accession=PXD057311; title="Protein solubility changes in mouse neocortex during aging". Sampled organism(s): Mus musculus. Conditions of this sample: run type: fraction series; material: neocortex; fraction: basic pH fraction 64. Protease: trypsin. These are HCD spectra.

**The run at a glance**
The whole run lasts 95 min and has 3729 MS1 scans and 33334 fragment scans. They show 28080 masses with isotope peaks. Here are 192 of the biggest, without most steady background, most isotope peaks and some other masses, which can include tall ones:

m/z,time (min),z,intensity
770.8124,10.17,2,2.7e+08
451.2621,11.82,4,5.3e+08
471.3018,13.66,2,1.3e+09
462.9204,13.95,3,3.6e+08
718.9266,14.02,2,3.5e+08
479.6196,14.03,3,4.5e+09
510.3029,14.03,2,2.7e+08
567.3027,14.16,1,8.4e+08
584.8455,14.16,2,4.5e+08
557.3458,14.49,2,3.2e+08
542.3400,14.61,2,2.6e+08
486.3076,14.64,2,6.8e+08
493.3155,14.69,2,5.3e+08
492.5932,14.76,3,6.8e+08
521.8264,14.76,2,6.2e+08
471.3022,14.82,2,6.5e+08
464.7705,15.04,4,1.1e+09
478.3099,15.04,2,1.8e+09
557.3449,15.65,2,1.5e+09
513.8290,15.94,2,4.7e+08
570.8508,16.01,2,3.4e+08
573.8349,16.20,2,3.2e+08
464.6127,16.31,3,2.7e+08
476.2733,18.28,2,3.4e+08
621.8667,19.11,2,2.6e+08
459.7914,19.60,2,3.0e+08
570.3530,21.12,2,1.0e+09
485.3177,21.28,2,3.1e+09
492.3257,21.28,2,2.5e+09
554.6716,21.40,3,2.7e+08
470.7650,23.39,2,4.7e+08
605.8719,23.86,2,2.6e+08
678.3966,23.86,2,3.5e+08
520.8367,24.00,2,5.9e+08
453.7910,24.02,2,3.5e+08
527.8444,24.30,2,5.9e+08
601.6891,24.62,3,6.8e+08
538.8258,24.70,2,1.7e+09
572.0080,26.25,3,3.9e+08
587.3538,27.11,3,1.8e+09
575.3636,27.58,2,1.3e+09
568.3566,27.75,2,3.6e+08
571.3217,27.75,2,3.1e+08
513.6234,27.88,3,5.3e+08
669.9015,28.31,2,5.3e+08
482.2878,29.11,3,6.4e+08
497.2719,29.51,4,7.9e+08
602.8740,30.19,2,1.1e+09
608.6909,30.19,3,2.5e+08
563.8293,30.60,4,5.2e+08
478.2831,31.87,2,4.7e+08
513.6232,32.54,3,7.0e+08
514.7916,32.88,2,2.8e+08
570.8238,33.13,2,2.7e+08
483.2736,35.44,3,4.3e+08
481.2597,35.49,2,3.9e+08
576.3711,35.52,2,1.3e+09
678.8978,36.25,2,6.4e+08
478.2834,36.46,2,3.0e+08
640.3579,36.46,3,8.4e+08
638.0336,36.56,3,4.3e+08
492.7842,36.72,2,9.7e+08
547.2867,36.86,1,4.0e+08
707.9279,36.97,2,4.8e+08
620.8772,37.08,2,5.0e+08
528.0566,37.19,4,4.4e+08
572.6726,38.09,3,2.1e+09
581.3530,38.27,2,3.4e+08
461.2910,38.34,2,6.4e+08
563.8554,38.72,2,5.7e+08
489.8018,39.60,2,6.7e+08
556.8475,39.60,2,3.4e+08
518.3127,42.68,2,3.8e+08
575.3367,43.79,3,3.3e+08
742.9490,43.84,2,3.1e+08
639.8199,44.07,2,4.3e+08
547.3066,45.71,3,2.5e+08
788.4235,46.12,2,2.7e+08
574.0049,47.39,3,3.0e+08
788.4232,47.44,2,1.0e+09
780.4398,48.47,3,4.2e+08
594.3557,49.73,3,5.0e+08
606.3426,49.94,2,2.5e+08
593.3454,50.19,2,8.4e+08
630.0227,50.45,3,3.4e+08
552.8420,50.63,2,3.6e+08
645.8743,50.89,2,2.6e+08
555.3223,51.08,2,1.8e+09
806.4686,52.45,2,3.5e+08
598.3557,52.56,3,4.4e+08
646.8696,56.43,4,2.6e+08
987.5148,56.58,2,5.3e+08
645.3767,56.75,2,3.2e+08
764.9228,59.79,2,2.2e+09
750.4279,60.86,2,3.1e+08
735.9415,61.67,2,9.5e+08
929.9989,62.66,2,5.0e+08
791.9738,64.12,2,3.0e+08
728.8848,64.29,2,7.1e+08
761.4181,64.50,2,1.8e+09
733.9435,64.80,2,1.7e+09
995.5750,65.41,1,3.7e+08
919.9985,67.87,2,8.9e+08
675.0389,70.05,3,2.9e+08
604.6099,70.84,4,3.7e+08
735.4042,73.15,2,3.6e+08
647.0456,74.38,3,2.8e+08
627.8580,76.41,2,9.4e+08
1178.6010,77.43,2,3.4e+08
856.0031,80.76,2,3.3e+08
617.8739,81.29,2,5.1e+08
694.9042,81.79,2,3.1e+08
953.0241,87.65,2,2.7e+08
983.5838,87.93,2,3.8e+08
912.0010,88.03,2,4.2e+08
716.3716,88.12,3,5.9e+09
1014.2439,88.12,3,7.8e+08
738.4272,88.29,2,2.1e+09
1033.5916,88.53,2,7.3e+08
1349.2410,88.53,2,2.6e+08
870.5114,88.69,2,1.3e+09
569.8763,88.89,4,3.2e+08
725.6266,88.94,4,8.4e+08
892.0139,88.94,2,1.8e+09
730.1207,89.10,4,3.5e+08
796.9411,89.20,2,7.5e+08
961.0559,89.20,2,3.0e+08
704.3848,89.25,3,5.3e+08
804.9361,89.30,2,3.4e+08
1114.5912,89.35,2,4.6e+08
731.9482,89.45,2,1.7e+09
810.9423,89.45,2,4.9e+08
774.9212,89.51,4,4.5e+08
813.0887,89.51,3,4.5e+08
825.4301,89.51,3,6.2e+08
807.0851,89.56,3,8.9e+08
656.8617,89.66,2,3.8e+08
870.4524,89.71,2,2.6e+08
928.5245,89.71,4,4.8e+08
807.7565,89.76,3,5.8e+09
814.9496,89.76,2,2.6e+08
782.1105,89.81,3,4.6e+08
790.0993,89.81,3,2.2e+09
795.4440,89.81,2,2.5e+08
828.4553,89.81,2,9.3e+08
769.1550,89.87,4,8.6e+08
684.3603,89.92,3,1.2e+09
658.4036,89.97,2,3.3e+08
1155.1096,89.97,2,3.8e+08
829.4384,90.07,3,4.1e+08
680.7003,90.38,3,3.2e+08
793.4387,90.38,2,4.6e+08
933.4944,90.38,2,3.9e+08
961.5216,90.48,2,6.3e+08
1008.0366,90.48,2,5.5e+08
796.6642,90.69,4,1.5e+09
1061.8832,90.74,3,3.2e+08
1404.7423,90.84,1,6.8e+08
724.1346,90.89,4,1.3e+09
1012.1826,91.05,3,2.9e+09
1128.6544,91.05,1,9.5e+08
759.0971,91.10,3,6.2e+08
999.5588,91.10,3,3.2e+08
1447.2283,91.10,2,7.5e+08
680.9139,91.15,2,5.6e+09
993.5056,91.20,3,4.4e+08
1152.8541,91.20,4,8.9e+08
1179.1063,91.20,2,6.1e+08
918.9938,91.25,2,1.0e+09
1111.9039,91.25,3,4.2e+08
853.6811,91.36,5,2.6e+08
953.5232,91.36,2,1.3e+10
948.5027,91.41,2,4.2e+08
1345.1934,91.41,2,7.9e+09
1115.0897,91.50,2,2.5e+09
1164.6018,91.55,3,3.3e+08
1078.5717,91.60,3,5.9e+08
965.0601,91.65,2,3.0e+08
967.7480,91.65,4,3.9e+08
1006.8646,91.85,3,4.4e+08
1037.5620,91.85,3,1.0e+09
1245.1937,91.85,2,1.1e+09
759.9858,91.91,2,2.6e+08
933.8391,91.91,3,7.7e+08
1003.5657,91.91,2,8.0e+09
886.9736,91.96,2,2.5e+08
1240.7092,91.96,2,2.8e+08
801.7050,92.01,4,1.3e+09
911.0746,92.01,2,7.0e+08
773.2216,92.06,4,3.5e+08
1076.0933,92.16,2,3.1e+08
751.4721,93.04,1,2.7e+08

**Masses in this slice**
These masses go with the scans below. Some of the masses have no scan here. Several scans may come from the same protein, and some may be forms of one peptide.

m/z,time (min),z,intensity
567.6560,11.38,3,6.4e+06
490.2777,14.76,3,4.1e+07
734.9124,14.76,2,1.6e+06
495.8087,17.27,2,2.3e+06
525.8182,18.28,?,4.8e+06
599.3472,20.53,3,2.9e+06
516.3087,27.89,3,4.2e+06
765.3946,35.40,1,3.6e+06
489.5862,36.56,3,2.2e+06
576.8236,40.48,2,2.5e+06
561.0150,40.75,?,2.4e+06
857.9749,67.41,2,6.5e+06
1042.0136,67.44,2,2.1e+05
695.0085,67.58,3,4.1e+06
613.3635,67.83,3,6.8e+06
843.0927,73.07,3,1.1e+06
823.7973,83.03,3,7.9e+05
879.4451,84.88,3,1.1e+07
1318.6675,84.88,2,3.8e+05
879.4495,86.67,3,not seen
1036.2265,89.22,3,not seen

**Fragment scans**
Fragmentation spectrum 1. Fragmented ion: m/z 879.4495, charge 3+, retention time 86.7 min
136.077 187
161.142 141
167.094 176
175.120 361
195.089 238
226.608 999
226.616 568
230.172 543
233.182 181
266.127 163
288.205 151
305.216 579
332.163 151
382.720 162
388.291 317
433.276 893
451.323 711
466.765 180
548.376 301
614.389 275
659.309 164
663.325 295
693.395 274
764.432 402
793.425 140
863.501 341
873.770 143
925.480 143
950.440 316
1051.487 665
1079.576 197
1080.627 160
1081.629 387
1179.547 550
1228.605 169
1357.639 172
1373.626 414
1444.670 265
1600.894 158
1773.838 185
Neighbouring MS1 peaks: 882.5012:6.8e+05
Fragment matches:
| m/z | ion |
|---|---|
| 175.120 | y1 +R |
| 663.325 | y6 |
| 332.163 | y6++ |
| 950.440 | y9 +SAE |
| 1051.487 | y10 +T |
| 1179.547 | y11 +Q |
| 1373.626 | y13 +GH |
| 1444.670 | y14 +A |
| 1773.838 | y17 +SEL |
| 433.276 | b1 +[+304.2071]-Q |
| 693.395 | b3 +PY |
| 764.432 | b4 +A |
| 863.501 | b5 +V |
| 1079.576 | b7 +SE |
| 793.425 | b12++ |
| 873.770 | precursor-NH3+++ |
| 167.094 | GH-CO internal |
| 195.089 | GH internal |
| 266.127 | HQ internal |
| 136.077 | imm. Y |
| 305.216 | intact tag |
ID: [+304.2071]-QPYAVSELAGHQTSAESWGTGR (very strong, 99%)

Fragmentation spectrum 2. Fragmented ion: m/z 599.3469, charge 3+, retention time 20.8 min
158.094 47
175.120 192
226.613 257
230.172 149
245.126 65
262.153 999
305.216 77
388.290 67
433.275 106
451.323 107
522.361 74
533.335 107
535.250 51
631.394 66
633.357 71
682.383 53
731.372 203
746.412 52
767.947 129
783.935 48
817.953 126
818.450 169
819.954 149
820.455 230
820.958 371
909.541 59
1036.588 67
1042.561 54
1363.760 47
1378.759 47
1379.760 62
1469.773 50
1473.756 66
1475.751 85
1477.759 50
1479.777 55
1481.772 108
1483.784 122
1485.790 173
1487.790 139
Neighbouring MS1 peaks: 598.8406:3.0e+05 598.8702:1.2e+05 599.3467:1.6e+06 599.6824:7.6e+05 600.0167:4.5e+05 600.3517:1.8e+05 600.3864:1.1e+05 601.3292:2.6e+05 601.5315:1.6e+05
Fragment matches:
| m/z | ion |
|---|---|
| 175.120 | y1 +R |
| 262.153 | y2 +S |
| 535.250 | y5 +ASD |
| 731.372 | y7 +PV |
| 1363.760 | y10 +AEK[+304.2071] |
| 682.383 | y10++ |
| 433.275 | b1 +[+304.2071]-Q |
| 633.357 | b3 +AE |
| 533.335 | b4++ +K[+304.2071] |
| 631.394 | b6++ +PV |
| 767.947 | b9++ +ASD |
| 158.094 | y1-NH3 |
| 245.126 | y2-NH3 |
| 305.216 | intact tag |
ID: [+304.2071]-QAEK[+304.2071]PVASDSR (very strong, 99%)

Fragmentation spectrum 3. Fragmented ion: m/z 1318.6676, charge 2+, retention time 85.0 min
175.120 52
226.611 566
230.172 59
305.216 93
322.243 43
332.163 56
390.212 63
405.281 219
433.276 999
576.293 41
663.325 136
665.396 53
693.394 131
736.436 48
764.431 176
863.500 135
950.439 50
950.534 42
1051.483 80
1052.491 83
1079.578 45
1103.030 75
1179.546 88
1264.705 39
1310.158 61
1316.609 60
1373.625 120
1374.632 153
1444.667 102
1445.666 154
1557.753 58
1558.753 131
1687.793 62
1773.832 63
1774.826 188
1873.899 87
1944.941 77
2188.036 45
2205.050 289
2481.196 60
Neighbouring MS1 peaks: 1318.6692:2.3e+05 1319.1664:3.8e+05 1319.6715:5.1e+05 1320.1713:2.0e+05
Same neutral mass as scan 1, at another charge, but 2 min earlier. Recurring here: that scan's y1, y6, y9, y10, y11, y13, y14 and y17.
Fragment matches:
| m/z | ion |
|---|---|
| 175.120 | y1 +R |
| 390.212 | y4 +GTG |
| 576.293 | y5 +W |
| 663.325 | y6 +S |
| 950.439 | y9 +SAE |
| 1051.483 | y10 +T |
| 1179.546 | y11 +Q |
| 1316.609 | y12 +H |
| 1373.625 | y13 +G |
| 1444.667 | y14 +A |
| 1557.753 | y15 +L |
| 1773.832 | y17 +SE |
| 433.276 | b1 +[+304.2071]-Q |
| 693.394 | b3 +PY |
| 764.431 | b4 +A |
| 863.500 | b5 +V |
| 950.534 | b6 +S |
| 1079.578 | b7 +E |
| 405.281 | a1 |
| 665.396 | a3 |
| 736.436 | a4 |
| 1310.158 | precursor-NH3++ |
| 332.163 | PYA internal |
| 305.216 | intact tag |
| 1052.491 | y10 M+1 |
| 1374.632 | y13 M+1 |
| 1445.666 | y14 M+1 |
ID: [+304.2071]-QPYAVSELAGHQTSAESWGTGR (very strong, 99%)

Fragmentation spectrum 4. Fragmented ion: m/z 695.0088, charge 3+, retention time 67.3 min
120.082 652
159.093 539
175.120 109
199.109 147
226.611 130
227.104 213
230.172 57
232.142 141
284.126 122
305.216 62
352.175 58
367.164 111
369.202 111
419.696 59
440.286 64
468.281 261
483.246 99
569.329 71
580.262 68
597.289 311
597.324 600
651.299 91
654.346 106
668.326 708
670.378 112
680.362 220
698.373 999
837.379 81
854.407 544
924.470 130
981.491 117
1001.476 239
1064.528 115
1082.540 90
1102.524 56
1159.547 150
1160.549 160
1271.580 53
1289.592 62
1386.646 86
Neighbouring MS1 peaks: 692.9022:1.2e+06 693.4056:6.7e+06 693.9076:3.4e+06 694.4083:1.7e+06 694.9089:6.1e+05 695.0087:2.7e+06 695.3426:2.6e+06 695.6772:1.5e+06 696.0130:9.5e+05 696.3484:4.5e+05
Fragment matches:
| m/z | ion |
|---|---|
| 175.120 | y1 +R |
| 232.142 | y2 +G |
| 369.202 | y3 +H |
| 483.246 | y4 +N |
| 597.289 | y5 +N |
| 668.326 | y6 +A |
| 854.407 | y7 +W |
| 1001.476 | y8 +F |
| 1102.524 | y9 +T |
| 1159.547 | y10 +G |
| 468.281 | b1 +[+304.2071]-Y |
| 597.324 | b2 +E |
| 698.373 | b3 +T |
| 924.470 | b5 +PE |
| 981.491 | b6 +G |
| 1082.540 | b7 +T |
| 352.175 | y3-NH3 |
| 580.262 | y5-NH3 |
| 651.299 | y6-NH3 |
| 837.379 | y7-NH3 |
| 680.362 | b3-H2O |
| 1064.528 | b7-H2O |
| 440.286 | a1 |
| 569.329 | a2 |
| 670.378 | a3 |
| 199.109 | TP internal |
| 227.104 | PE internal |
| 284.126 | PEG internal |
| 120.082 | imm. F |
| 159.093 | imm. W |
| 305.216 | intact tag |
| 1160.549 | y10 M+1 |
ID: [+304.2071]-YETPEGTFWANNHGR (very strong, 99%)

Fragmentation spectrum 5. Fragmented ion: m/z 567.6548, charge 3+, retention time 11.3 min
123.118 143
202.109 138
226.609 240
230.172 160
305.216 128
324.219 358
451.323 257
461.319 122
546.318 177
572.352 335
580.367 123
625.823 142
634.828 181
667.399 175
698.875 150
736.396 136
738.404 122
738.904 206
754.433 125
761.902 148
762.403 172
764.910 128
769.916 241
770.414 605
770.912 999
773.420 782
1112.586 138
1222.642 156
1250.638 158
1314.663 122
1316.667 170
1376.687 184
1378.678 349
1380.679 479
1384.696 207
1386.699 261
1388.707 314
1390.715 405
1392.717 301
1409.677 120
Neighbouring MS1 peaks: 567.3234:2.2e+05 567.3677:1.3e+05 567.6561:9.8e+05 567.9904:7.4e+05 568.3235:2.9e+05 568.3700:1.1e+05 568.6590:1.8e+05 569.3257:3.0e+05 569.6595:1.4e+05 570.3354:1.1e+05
Fragment matches:
| m/z | ion |
|---|---|
| 451.323 | y1 +K[+304.2071] |
| 580.367 | y2 +E |
| 667.399 | y3 +S |
| 754.433 | y4 +S |
| 1112.586 | y8 |
| 461.319 | b1 +[+304.2071]-R |
| 1250.638 | b9 |
| 625.823 | b9++ |
| 1222.642 | y9-H2O |
| 572.352 | b2-NH3 |
| 305.216 | intact tag |
ID: [+304.2071]-RQPSSSSSEK[+304.2071] (very strong, 99%)

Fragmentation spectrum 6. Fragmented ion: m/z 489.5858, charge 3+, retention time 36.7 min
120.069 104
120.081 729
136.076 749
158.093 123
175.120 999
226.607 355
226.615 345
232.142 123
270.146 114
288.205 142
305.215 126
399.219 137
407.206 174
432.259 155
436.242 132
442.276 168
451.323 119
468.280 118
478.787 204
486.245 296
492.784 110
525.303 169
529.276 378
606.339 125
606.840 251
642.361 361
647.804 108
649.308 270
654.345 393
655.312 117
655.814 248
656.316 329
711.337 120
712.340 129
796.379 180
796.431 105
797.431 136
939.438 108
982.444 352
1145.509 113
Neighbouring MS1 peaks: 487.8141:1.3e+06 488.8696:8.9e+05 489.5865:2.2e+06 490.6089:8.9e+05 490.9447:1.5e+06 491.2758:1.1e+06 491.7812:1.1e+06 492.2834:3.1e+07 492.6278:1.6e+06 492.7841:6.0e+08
Fragment matches:
| m/z | ion |
|---|---|
| 175.120 | y1 +R |
| 407.206 | y6++ |
| 468.280 | b1 +[+304.2071]-Y |
| 525.303 | b2 +G |
| 654.345 | b3 +E |
| 158.093 | y1-NH3 |
| 486.245 | y4-NH3 |
| 649.308 | y5-NH3 |
| 796.379 | y6-NH3 |
| 982.444 | y8-NH3 |
| 120.081 | imm. F |
| 136.076 | imm. Y |
| 305.215 | intact tag |
ID: [+304.2071]-YGEFYGRDR (very strong, 98%)

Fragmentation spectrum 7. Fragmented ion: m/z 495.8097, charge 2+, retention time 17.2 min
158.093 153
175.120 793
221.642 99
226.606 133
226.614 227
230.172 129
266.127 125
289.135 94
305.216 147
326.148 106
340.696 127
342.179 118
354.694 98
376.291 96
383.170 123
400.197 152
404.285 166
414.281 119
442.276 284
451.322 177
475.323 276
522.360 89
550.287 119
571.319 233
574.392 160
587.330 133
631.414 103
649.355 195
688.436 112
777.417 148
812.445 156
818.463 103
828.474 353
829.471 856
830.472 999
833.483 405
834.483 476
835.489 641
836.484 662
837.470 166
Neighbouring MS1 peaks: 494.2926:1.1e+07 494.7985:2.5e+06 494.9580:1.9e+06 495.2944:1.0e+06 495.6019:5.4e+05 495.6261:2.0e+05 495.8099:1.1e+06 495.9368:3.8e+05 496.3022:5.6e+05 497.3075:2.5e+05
Fragment matches:
| m/z | ion |
|---|---|
| 175.120 | y1 +R |
| 587.330 | y6 |
| 404.285 | b1 +[+304.2071]-V |
| 475.323 | b2 +A |
| 574.392 | b3 +V |
| 631.414 | b4 +G |
| 688.436 | b5 +G |
| 158.093 | y1-NH3 |
| 400.197 | y4-NH3 |
| 376.291 | a1 |
| 342.179 | VGGQ internal |
| 305.216 | intact tag |
ID: [+304.2071]-VAVGGQR (very strong, 99%)

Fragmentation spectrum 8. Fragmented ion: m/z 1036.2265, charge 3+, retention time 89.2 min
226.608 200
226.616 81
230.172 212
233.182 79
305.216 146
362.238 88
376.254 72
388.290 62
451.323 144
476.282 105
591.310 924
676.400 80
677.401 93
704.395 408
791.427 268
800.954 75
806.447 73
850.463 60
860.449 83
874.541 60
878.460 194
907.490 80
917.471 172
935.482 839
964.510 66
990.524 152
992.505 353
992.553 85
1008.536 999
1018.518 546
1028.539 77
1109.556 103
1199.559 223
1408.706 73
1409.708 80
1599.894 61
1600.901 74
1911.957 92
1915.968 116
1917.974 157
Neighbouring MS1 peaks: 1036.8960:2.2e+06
Fragment matches:
| m/z | ion |
|---|---|
| 451.323 | y1 +K[+304.2071] |
| 1599.894 | y9 |
| 376.254 | b1 +[+304.2071]-A |
| 677.401 | b4 +MGI |
| 806.447 | b5 +E |
| 907.490 | b6 +T |
| 1109.556 | b8 +SD |
| 1408.706 | b11 +IAD |
| 305.216 | intact tag |
| 1409.708 | b11 M+1 |
| 1600.901 | y9 M+1 |
ID: [+304.2071]-AMGIETSDIADVPSDTSK[+304.2071]NDK[+304.2071] (strong, 90%)

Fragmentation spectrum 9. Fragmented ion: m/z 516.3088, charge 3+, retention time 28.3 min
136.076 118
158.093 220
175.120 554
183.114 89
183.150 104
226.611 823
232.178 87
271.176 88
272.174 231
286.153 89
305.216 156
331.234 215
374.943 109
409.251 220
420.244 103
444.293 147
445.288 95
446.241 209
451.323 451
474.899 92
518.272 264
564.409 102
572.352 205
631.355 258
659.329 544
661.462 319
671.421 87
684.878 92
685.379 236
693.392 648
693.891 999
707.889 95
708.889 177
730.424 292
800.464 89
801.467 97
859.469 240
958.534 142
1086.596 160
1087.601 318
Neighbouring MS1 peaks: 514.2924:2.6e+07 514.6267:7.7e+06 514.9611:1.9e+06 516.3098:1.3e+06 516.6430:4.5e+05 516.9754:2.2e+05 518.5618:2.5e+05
Fragment matches:
| m/z | ion |
|---|---|
| 175.120 | y1 +R |
| 518.272 | y4 +TNQ |
| 631.355 | y5 +L |
| 730.424 | y6 +V |
| 859.469 | y7 +E |
| 958.534 | y8 +V |
| 1086.596 | y9 +Q |
| 409.251 | b4++ |
| 158.093 | y1-NH3 |
| 286.153 | y2-NH3 |
| 572.352 | b2-NH3 |
| 671.421 | b3-NH3 |
| 800.464 | b4-NH3 |
| 305.216 | intact tag |
ID: [+304.2071]-RQVEVLTNQR (very strong, 99%)

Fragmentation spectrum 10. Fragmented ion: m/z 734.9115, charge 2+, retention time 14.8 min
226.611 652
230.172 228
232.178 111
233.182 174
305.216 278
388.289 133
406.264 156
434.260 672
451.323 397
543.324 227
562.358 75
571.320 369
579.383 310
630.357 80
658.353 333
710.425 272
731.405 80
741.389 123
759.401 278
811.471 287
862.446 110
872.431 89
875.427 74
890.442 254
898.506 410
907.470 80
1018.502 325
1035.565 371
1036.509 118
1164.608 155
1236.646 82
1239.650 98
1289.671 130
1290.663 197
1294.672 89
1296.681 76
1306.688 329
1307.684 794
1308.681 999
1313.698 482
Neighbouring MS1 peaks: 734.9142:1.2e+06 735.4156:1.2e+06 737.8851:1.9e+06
Fragment matches:
| m/z | ion |
|---|---|
| 451.323 | y1 +K[+304.2071] |
| 579.383 | y2 +Q |
| 710.425 | y3 +M |
| 811.471 | y4 +T |
| 898.506 | y5 +S |
| 1035.565 | y6 +H |
| 434.260 | b1 +[+304.2071]-E |
| 571.320 | b2 +H |
| 658.353 | b3 +S |
| 759.401 | b4 +T |
| 890.442 | b5 +M |
| 1018.502 | b6 +Q |
| 562.358 | y2-NH3 |
| 741.389 | b4-H2O |
| 872.431 | b5-H2O |
| 406.264 | a1 |
| 543.324 | a2 |
| 630.357 | a3 |
| 731.405 | a4 |
| 862.446 | a5 |
| 305.216 | intact tag |
ID: [+304.2071]-EHSTMQK[+304.2071] (very strong, 99%)

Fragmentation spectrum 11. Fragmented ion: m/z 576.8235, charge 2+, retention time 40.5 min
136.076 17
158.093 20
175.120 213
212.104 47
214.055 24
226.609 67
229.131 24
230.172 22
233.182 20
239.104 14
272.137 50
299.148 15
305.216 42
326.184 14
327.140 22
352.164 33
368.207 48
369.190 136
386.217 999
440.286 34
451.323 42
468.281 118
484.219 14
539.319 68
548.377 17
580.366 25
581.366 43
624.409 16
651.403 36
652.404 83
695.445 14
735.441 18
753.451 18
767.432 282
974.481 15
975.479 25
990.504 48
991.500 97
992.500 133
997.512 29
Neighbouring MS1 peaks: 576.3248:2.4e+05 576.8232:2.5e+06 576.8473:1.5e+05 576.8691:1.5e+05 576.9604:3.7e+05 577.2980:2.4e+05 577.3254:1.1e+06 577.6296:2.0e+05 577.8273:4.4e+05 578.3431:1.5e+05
Fragment matches:
| m/z | ion |
|---|---|
| 175.120 | y1 +R |
| 386.217 | y3 +PN |
| 468.281 | b1 +[+304.2071]-Y |
| 539.319 | b2 +A |
| 652.404 | b3 +L |
| 767.432 | b4 +D |
| 158.093 | y1-NH3 |
| 272.137 | y2-NH3 |
| 368.207 | y3-H2O |
| 369.190 | y3-NH3 |
| 484.219 | y4-NH3 |
| 440.286 | a1 |
| 624.409 | a3 |
| 212.104 | PN internal |
| 136.076 | imm. Y |
| 305.216 | intact tag |
ID: [+304.2071]-YALDPNR (strong, 95%)

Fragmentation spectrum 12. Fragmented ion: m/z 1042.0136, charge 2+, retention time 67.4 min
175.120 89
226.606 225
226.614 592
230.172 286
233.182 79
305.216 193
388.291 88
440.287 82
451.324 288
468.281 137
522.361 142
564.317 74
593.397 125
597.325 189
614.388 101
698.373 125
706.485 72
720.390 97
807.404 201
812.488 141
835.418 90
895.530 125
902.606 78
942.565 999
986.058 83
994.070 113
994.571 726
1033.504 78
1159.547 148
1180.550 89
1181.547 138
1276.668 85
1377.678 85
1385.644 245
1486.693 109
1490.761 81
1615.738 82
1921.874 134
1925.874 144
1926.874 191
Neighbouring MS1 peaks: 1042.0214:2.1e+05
Same neutral mass as scan 4, at another charge and at about the same time. Shared peaks include scan 4's b1, b2, b3, y1 and y10.
Fragment matches:
| m/z | ion |
|---|---|
| 175.120 | y1 +R |
| 1159.547 | y10 |
| 1385.644 | y12 +PE |
| 1486.693 | y13 +T |
| 1615.738 | y14 +E |
| 468.281 | b1 +[+304.2071]-Y |
| 597.325 | b2 +E |
| 698.373 | b3 +T |
| 440.287 | a1 |
| 1033.504 | precursor-NH3++ |
| 305.216 | intact tag |
ID: [+304.2071]-YETPEGTFWANNHGR (strong, 90%)

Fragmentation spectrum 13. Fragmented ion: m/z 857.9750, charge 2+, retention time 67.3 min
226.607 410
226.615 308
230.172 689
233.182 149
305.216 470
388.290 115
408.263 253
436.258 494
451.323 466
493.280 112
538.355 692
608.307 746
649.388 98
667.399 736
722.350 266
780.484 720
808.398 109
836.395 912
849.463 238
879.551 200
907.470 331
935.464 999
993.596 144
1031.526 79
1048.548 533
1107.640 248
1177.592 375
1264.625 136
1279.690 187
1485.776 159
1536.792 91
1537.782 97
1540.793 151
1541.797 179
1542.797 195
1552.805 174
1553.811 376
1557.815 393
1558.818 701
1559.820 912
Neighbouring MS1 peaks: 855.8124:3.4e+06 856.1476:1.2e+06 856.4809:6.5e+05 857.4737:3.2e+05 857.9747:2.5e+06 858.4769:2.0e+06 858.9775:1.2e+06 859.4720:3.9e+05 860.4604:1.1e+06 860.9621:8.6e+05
Fragment matches:
| m/z | ion |
|---|---|
| 451.323 | y1 +K[+304.2071] |
| 538.355 | y2 +S |
| 667.399 | y3 +E |
| 780.484 | y4 +I |
| 879.551 | y5 +V |
| 993.596 | y6 +N |
| 1107.640 | y7 +N |
| 1279.690 | y9 +GD |
| 436.258 | b1 +[+304.2071]-M |
| 493.280 | b2 +G |
| 608.307 | b3 +D |
| 722.350 | b4 +N |
| 836.395 | b5 +N |
| 935.464 | b6 +V |
| 1048.548 | b7 +I |
| 1177.592 | b8 +E |
| 1264.625 | b9 +S |
| 649.388 | y3-H2O |
| 1031.526 | b7-NH3 |
| 408.263 | a1 |
| 808.398 | a5 |
| 907.470 | a6 |
| 849.463 | precursor-NH3++ |
| 305.216 | intact tag |
ID: [+304.2071]-MGDNNVIESK[+304.2071] (very strong, 99%)

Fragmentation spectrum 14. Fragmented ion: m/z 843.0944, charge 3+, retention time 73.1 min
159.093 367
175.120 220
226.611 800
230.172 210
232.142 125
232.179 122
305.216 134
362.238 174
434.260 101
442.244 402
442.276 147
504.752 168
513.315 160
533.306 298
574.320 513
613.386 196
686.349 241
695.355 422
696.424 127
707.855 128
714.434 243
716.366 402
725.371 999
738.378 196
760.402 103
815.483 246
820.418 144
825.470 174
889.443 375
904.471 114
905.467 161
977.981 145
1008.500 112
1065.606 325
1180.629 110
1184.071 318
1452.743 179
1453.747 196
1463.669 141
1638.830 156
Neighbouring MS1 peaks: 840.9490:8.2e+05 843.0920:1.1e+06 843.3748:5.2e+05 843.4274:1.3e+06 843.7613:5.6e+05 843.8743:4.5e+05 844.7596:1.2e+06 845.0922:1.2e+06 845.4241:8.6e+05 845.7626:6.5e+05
Fragment matches:
| m/z | ion |
|---|---|
| 175.120 | y1 +R |
| 232.142 | y2 +G |
| 1065.606 | y8 |
| 533.306 | y8++ |
| 1180.629 | y9 +D |
| 1452.743 | y12 +GSQ |
| 1638.830 | y13 +W |
| 362.238 | b1 +[+304.2071]-G |
| 574.320 | b3 +PD |
| 760.402 | b4 +W |
| 889.443 | b5 +E |
| 159.093 | imm. W |
| 305.216 | intact tag |
| 1453.747 | y12 M+1 |
ID: [+304.2071]-GPDWEWGSQDGGEGK[+304.2071]TGR (very strong, 99%)

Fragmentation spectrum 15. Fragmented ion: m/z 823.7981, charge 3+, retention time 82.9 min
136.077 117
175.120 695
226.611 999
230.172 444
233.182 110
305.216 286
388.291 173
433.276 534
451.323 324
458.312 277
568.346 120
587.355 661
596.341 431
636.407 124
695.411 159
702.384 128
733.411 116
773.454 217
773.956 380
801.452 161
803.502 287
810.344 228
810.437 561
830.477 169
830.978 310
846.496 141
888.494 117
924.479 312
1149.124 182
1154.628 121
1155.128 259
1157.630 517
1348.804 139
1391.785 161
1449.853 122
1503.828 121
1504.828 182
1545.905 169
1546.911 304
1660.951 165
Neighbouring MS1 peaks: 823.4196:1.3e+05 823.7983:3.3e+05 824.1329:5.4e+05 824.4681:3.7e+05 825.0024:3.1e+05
Fragment matches:
| m/z | ion |
|---|---|
| 175.120 | y1 +R |
| 458.312 | y4 +ALV |
| 587.355 | y5 +E |
| 702.384 | y6 +D |
| 801.452 | y7 +V |
| 1545.905 | y12 |
| 773.454 | y12++ |
| 830.477 | y13++ +N |
| 433.276 | b1 +[+304.2071]-Q |
| 596.341 | b2 +Y |
| 695.411 | b3 +V |
| 810.437 | b4 +D |
| 924.479 | b5 +N |
| 568.346 | a2 |
| 136.077 | imm. Y |
| 305.216 | intact tag |
| 773.956 | y12++ M+1 |
| 830.978 | y13++ M+1 |
| 1546.911 | y12 M+1 |
ID: [+304.2071]-QYVDNPTGGK[+304.2071]VDEALVR (very strong, 99%)

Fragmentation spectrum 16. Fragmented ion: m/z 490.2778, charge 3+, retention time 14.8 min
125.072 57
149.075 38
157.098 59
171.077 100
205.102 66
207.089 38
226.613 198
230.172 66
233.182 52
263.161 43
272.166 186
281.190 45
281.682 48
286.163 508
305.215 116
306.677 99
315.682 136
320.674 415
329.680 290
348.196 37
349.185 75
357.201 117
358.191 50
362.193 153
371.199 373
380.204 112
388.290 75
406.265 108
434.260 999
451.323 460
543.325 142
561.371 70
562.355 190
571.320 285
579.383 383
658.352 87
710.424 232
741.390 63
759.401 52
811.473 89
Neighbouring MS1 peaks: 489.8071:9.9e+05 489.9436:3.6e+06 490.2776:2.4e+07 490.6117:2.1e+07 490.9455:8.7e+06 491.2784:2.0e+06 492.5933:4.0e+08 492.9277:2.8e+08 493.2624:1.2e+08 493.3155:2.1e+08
The same neutral mass as scan 10, in a different charge state and at about the same time. Shared peaks include that scan's b1, b2, b3, b4, y1, y2, y3 and y4.
Fragment matches:
| m/z | ion |
|---|---|
| 451.323 | y1 +K[+304.2071] |
| 579.383 | y2 +Q |
| 710.424 | y3 +M |
| 811.473 | y4 +T |
| 434.260 | b1 +[+304.2071]-E |
| 571.320 | b2 +H |
| 286.163 | b2++ |
| 658.352 | b3 +S |
| 329.680 | b3++ |
| 759.401 | b4 +T |
| 380.204 | b4++ |
| 561.371 | y2-H2O |
| 562.355 | y2-NH3 |
| 281.682 | y2-NH3++ |
| 320.674 | b3-H2O++ |
| 741.390 | b4-H2O |
| 371.199 | b4-H2O++ |
| 406.265 | a1 |
| 543.325 | a2 |
| 305.215 | intact tag |
ID: [+304.2071]-EHSTMQK[+304.2071] (very strong, 99%)

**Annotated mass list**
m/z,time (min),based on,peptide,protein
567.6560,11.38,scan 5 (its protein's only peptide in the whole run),[+304.2071]-RQPSSSSSEK[+304.2071],Cacna1b (rests on one peptide)
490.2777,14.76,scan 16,[+304.2071]-EHSTMQK[+304.2071],Plcb4
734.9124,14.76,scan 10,[+304.2071]-EHSTMQK[+304.2071],Plcb4
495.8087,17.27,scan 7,[+304.2071]-VAVGGQR,Mib2
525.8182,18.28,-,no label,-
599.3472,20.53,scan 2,[+304.2071]-QAEK[+304.2071]PVASDSR,Ryr2
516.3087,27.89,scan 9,[+304.2071]-RQVEVLTNQR,Des
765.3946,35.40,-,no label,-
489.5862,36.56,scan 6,[+304.2071]-YGEFYGRDR,Ryr2
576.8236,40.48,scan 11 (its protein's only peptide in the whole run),[+304.2071]-YALDPNR,Insyn2a (rests on one peptide)
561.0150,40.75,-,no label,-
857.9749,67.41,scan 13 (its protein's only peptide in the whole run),[+304.2071]-MGDNNVIESK[+304.2071],Dctn6 (rests on one peptide)
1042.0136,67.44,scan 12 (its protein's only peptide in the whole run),[+304.2071]-YETPEGTFWANNHGR,Ppp1r3f (rests on one peptide)
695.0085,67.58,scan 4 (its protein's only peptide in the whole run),[+304.2071]-YETPEGTFWANNHGR,Ppp1r3f (rests on one peptide)
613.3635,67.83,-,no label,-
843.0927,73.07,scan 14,[+304.2071]-GPDWEWGSQDGGEGK[+304.2071]TGR,Mib2
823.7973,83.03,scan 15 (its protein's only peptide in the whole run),[+304.2071]-QYVDNPTGGK[+304.2071]VDEALVR,Med13l (rests on one peptide)
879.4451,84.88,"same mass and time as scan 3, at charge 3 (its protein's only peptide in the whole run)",[+304.2071]-QPYAVSELAGHQTSAESWGTGR,Rpl4 (rests on one peptide)
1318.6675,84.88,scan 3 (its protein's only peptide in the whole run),[+304.2071]-QPYAVSELAGHQTSAESWGTGR,Rpl4 (rests on one peptide)
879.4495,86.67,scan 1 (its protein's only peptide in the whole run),[+304.2071]-QPYAVSELAGHQTSAESWGTGR,Rpl4 (rests on one peptide)
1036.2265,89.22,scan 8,[+304.2071]-AMGIETSDIADVPSDTSK[+304.2071]NDK[+304.2071],Plcb4

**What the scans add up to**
- Scans 2 and 6: 2 peptides of Ryanodine receptor 2 (Ryr2, E9Q401). These scans cover residues 2042-2052 and 4656-4664 of its 4966 residues.
- Scans 7 and 14: 2 peptides of E3 ubiquitin-protein ligase MIB2 (Mib2, B2RUG2). These scans cover residues 166-183 and 342-348 of its 946 residues.
- Scans 8, 10 and 16: 2 peptides of 1-phosphatidylinositol 4,5-bisphosphate phosphodiesterase (Plcb4, Q91UZ1). These scans cover residues 854-874 and 949-955 of its 1175 residues.